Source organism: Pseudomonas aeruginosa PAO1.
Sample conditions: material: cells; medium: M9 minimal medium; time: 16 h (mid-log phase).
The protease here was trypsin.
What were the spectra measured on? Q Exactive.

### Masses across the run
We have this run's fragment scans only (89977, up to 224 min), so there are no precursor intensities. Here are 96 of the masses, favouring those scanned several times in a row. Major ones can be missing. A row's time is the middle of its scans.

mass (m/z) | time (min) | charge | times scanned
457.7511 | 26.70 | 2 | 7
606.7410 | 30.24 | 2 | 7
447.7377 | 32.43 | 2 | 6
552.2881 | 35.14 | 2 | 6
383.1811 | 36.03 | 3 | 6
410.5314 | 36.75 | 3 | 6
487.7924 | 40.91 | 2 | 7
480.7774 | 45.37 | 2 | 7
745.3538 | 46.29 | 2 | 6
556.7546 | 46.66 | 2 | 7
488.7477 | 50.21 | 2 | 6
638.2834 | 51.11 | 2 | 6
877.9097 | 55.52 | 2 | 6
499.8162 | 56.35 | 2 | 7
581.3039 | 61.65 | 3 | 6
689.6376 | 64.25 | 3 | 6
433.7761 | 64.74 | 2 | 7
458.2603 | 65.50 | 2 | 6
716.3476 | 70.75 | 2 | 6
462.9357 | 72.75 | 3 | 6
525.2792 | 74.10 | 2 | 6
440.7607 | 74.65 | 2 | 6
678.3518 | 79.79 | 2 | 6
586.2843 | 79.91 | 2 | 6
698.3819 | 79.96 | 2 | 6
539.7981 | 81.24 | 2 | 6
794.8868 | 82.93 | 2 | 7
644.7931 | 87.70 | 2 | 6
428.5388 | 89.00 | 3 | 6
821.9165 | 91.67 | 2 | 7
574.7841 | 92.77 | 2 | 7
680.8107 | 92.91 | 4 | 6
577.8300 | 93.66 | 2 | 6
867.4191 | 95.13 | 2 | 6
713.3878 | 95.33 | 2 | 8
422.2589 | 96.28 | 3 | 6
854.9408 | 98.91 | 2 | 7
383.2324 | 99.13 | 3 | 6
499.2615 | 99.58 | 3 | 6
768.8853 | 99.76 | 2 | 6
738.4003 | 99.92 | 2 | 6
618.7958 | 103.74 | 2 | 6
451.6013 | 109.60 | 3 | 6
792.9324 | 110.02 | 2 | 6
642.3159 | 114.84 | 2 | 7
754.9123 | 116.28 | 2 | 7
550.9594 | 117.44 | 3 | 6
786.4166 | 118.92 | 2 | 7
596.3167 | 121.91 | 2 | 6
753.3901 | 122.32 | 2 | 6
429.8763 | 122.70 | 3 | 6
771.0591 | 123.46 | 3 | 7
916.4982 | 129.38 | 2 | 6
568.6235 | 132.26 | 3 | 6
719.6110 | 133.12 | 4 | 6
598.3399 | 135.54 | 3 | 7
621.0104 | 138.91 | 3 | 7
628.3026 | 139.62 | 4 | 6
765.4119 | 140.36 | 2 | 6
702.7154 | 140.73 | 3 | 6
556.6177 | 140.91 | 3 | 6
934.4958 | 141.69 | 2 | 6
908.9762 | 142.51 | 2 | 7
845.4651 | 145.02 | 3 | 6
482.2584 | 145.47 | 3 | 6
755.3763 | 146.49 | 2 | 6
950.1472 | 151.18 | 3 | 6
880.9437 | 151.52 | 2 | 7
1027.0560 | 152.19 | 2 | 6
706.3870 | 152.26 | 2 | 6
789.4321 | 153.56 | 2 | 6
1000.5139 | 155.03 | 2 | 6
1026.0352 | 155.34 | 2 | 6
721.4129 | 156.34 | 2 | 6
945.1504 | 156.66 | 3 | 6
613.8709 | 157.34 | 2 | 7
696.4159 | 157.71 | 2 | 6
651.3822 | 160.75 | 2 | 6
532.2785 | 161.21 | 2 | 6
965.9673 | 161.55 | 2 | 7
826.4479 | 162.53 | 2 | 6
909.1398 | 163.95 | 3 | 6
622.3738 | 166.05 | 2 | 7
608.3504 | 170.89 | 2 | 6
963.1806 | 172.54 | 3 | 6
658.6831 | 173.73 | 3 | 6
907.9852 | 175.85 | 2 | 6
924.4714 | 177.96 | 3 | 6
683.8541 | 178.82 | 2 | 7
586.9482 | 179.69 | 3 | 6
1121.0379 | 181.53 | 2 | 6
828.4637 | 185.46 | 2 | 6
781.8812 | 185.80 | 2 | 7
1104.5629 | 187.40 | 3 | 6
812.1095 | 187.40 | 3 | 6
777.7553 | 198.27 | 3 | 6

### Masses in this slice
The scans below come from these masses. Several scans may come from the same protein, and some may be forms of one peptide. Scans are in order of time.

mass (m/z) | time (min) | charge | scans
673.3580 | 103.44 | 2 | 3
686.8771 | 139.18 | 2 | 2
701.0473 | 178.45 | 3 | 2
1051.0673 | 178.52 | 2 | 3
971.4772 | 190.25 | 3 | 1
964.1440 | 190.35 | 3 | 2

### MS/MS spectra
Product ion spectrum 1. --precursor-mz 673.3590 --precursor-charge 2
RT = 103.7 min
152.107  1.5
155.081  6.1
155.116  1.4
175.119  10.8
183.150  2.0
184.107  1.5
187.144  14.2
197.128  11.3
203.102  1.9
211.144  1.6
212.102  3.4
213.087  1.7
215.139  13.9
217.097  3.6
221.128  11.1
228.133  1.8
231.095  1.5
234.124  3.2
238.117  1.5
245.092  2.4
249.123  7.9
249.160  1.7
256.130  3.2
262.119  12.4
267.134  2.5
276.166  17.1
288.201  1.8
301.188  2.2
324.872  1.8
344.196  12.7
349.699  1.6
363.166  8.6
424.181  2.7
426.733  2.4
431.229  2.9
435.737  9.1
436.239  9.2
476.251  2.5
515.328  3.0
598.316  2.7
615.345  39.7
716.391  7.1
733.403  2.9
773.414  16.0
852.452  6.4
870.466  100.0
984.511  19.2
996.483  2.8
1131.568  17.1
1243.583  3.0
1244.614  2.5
Ranked matches:
- ITFNPGTPIETR, almost certain
Source protein: Probable ATP-binding component of ABC transporter (PA3838, Q9HXG6)
Identified fragments: [(155.08, "int(PG)"), (175.12, "y1"), (183.15, "int(PI-CO)"), (184.11, "int(NP-CO)"), (187.14, "a2"), (197.13, "b2-H2O"), (203.10, "int(ET-CO)"), (211.14, "int(PI)"), (212.10, "int(NP)"), (213.09, "int(ET-H2O)"), (215.14, "b2"), (221.13, "int(TF-CO)"), (231.10, "int(ET)"), (234.12, "int(FN-CO)"), (238.12, "int(PGT-H2O)"), (249.12, "int(TF)"), (256.13, "int(PGT)"), (262.12, "int(FN)"), (276.17, "y2"), (344.20, "b3-H2O"), (363.17, "int(TFN)"), (426.73, "y8-H2O^2"), (435.74, "y8^2"), (436.24, "y8^2 isotope"), (476.25, "b4"), (598.32, "y5-NH3"), (615.35, "y5"), (716.39, "y6"), (773.41, "y7"), (852.45, "y8-H2O"), (870.47, "y8"), (984.51, "y9"), (1131.57, "y10")]

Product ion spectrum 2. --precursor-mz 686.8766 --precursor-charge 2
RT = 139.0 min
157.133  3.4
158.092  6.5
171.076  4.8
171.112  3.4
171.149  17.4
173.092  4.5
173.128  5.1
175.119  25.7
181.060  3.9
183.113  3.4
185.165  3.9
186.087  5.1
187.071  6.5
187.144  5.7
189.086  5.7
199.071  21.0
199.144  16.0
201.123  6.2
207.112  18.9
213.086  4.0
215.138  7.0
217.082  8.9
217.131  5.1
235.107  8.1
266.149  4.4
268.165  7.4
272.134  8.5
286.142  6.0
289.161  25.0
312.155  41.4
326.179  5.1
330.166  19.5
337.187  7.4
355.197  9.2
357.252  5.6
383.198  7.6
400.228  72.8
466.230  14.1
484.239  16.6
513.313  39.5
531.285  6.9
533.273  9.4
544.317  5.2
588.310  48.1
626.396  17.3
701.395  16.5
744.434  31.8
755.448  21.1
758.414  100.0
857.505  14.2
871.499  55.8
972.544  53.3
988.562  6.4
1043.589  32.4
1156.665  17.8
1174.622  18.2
Ranked matches:
- ESLATLGLGLENR, almost certain
Source protein: Probable ATP-binding component of ABC transporter (PA3838, Q9HXG6)
Identified fragments: [(158.09, "y1-NH3"), (171.11, "int(LG)"), (173.09, "int(AT)"), (173.13, "int(SL-CO)"), (175.12, "y1"), (183.11, "int(SL-H2O)"), (187.14, "int(TL-CO)"), (189.09, "a2"), (199.07, "b2-H2O"), (201.12, "int(SL)"), (215.14, "int(TL)"), (217.08, "b2"), (272.13, "y2-NH3"), (289.16, "y2"), (312.16, "b3-H2O"), (330.17, "b3"), (484.24, "b5-H2O"), (531.29, "y4"), (588.31, "y5"), (701.40, "y6"), (758.41, "y7"), (871.50, "y8"), (972.54, "y9"), (1043.59, "y10"), (1156.67, "y11")]
Probable second peptide in the scan: VVADMLTVVGVNR (2+), giving b2 199.14, y5 544.32, y7 744.43, y9 988.56, y11 1174.62

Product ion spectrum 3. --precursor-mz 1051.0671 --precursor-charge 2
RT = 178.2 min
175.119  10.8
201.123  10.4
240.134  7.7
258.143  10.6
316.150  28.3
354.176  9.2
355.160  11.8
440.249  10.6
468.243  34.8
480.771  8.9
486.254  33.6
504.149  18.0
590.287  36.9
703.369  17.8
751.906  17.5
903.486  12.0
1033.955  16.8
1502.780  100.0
Ranked matches:
- GLSLDIPAGQFVTVIGSNGAGK, highly likely
Source protein: Probable ATP-binding component of ABC transporter (PA3838, Q9HXG6)
Identified fragments: [(201.12, "int(LS)"), (240.13, "b3-H2O"), (258.14, "b3"), (316.15, "int(SLD)"), (354.18, "int(PAGQ)"), (468.24, "b5-H2O"), (486.25, "b5"), (590.29, "y7"), (703.37, "y8"), (751.91, "y16^2"), (903.49, "y10"), (1502.78, "y16")]

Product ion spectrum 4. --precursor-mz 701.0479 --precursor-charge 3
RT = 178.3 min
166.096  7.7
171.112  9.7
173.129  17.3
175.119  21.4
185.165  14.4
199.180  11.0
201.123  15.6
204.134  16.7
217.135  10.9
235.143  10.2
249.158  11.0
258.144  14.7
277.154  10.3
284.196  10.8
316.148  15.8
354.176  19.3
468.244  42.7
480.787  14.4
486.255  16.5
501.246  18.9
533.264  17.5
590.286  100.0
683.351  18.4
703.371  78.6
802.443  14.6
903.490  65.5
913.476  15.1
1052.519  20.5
Same neutral mass as scan 3, in a different charge state and at about the same time. The peaks in common include that scan's b3, b5, y7, y8 and y10.
Ranked matches:
- GLSLDIPAGQFVTVIGSNGAGK, highly likely
Source protein: Probable ATP-binding component of ABC transporter (PA3838, Q9HXG6)
Identified fragments: [(171.11, "b2"), (173.13, "int(LS-CO)"), (201.12, "int(LS)"), (204.13, "y2"), (258.14, "b3"), (316.15, "int(SLD)"), (354.18, "int(PAGQ)"), (468.24, "b5-H2O"), (486.26, "b5"), (501.25, "int(PAGQF)"), (533.26, "y6"), (590.29, "y7"), (703.37, "y8"), (802.44, "y9"), (903.49, "y10")]

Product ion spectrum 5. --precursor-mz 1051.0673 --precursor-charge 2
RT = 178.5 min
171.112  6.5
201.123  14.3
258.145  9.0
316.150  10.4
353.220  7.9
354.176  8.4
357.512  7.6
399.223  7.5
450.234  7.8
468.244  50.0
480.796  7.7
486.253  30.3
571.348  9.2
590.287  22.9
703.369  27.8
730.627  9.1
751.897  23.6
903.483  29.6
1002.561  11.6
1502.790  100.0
The same precursor as scan 3 and at about the same time. The peaks in common include that scan's b3, b5, y7, y8, y10, y16 and y16^2.
Ranked matches:
- GLSLDIPAGQFVTVIGSNGAGK, highly likely
Source protein: Probable ATP-binding component of ABC transporter (PA3838, Q9HXG6)
Identified fragments: [(171.11, "b2"), (201.12, "int(LS)"), (258.15, "b3"), (316.15, "int(SLD)"), (353.22, "b4-H2O"), (354.18, "int(PAGQ)"), (468.24, "b5-H2O"), (486.25, "b5"), (590.29, "y7"), (703.37, "y8"), (751.90, "y16^2"), (903.48, "y10"), (1002.56, "y11"), (1502.79, "y16")]

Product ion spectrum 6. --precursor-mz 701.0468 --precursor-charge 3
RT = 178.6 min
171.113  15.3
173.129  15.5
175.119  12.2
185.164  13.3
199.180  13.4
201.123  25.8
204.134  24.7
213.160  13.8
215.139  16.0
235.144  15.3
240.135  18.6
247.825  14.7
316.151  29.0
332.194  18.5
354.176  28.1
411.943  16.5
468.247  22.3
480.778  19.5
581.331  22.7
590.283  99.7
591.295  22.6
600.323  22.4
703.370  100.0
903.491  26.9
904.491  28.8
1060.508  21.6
The same neutral mass as scan 5, in a different charge state and at about the same time. Shared peaks include scan 5's b2, y8 and y10.
Ranked matches:
- GLSLDIPAGQFVTVIGSNGAGK, highly likely
Source protein: Probable ATP-binding component of ABC transporter (PA3838, Q9HXG6)
Identified fragments: [(171.11, "b2"), (173.13, "int(LS-CO)"), (185.16, "int(VI-CO)"), (201.12, "int(LS)"), (204.13, "y2"), (213.16, "int(VI)"), (240.14, "b3-H2O"), (316.15, "int(SLD)"), (332.19, "y4"), (354.18, "int(PAGQ)"), (468.25, "b5-H2O"), (581.33, "b6-H2O"), (703.37, "y8"), (903.49, "y10"), (904.49, "y10 isotope")]

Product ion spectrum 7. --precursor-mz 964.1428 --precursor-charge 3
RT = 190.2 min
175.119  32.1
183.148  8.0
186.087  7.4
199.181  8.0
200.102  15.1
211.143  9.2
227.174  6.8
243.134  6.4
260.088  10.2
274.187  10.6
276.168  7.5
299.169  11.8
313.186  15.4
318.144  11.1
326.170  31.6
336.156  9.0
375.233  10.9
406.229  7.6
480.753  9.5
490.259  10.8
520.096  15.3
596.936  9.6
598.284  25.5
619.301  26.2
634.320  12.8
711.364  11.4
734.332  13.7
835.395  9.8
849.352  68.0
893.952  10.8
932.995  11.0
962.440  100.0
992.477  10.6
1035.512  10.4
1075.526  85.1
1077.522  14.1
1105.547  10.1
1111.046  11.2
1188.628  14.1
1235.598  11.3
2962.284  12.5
Ranked matches:
- STFLNAVSGDLPIDSGQILIDDEDVTR, highly likely
Source protein: Probable ATP-binding component of ABC transporter (PA3838, Q9HXG6)
Identified fragments: [(175.12, "y1"), (183.15, "int(LP-CO)"), (186.09, "int(NA)"), (199.18, "int(IL-CO)"), (211.14, "int(LP)"), (227.17, "int(IL)"), (260.09, "int(SGD)"), (276.17, "y2"), (299.17, "int(LNA)"), (318.14, "b3-H2O"), (326.17, "int(DLP)"), (336.16, "b3"), (375.23, "y3"), (490.26, "y4"), (598.28, "int(PIDSGQ)"), (619.30, "y5"), (634.32, "b6"), (734.33, "y6"), (849.35, "y7"), (962.44, "y8"), (992.48, "b10"), (1075.53, "y9"), (1105.55, "b11"), (1188.63, "y10")]

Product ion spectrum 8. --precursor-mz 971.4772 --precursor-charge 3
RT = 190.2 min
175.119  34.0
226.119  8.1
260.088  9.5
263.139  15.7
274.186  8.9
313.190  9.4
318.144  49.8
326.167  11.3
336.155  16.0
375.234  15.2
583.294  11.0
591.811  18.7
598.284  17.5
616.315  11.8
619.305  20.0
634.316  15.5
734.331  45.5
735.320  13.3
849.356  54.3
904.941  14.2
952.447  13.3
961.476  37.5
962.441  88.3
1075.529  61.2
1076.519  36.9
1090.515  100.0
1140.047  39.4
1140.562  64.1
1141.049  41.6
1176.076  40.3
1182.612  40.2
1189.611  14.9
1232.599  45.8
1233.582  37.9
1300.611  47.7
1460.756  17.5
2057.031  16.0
Ranked matches:
- STFLNAVSGDLPIDSGQILIDDEDVTR + a sodium ion in place of a proton (+21.982 Da) (site open), about even
Source protein: Probable ATP-binding component of ABC transporter (PA3838, Q9HXG6), if the peptide is right
Identified fragments: [(175.12, "y1"), (260.09, "int(DSG)"), (318.14, "b3-H2O"), (336.16, "b3"), (375.23, "y3"), (598.28, "int(PIDSGQ)"), (616.32, "b6-H2O"), (619.31, "y5"), (634.32, "b6"), (734.33, "y6"), (849.36, "y7"), (962.44, "y8"), (1075.53, "y9"), (1090.52, "y20^2"), (1140.05, "y21^2"), (1232.60, "y23^2")]

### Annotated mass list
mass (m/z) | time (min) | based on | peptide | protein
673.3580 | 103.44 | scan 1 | ITFNPGTPIETR | Probable ATP-binding component of ABC transporter (Q9HXG6)
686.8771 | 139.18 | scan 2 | ESLATLGLGLENR | Probable ATP-binding component of ABC transporter (Q9HXG6)
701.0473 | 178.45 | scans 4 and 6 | GLSLDIPAGQFVTVIGSNGAGK | Probable ATP-binding component of ABC transporter (Q9HXG6)
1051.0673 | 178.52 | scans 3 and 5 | GLSLDIPAGQFVTVIGSNGAGK | Probable ATP-binding component of ABC transporter (Q9HXG6)
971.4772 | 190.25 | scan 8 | STFLNAVSGDLPIDSGQILIDDEDVTR with a sodium ion in place of a proton (+21.982 Da) (unlocalised) (only a guess) | Probable ATP-binding component of ABC transporter (Q9HXG6), if the peptide is right
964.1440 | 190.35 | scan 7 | STFLNAVSGDLPIDSGQILIDDEDVTR | Probable ATP-binding component of ABC transporter (Q9HXG6)

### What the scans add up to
- Scans 1, 2, 3, 4, 5, 6 and 7: 4 peptides of Probable ATP-binding component of ABC transporter (PA3838, Q9HXG6). These scans cover residues 9-20, 24-72 and 129-141 of its 264 residues. Scan 8 may belong here too.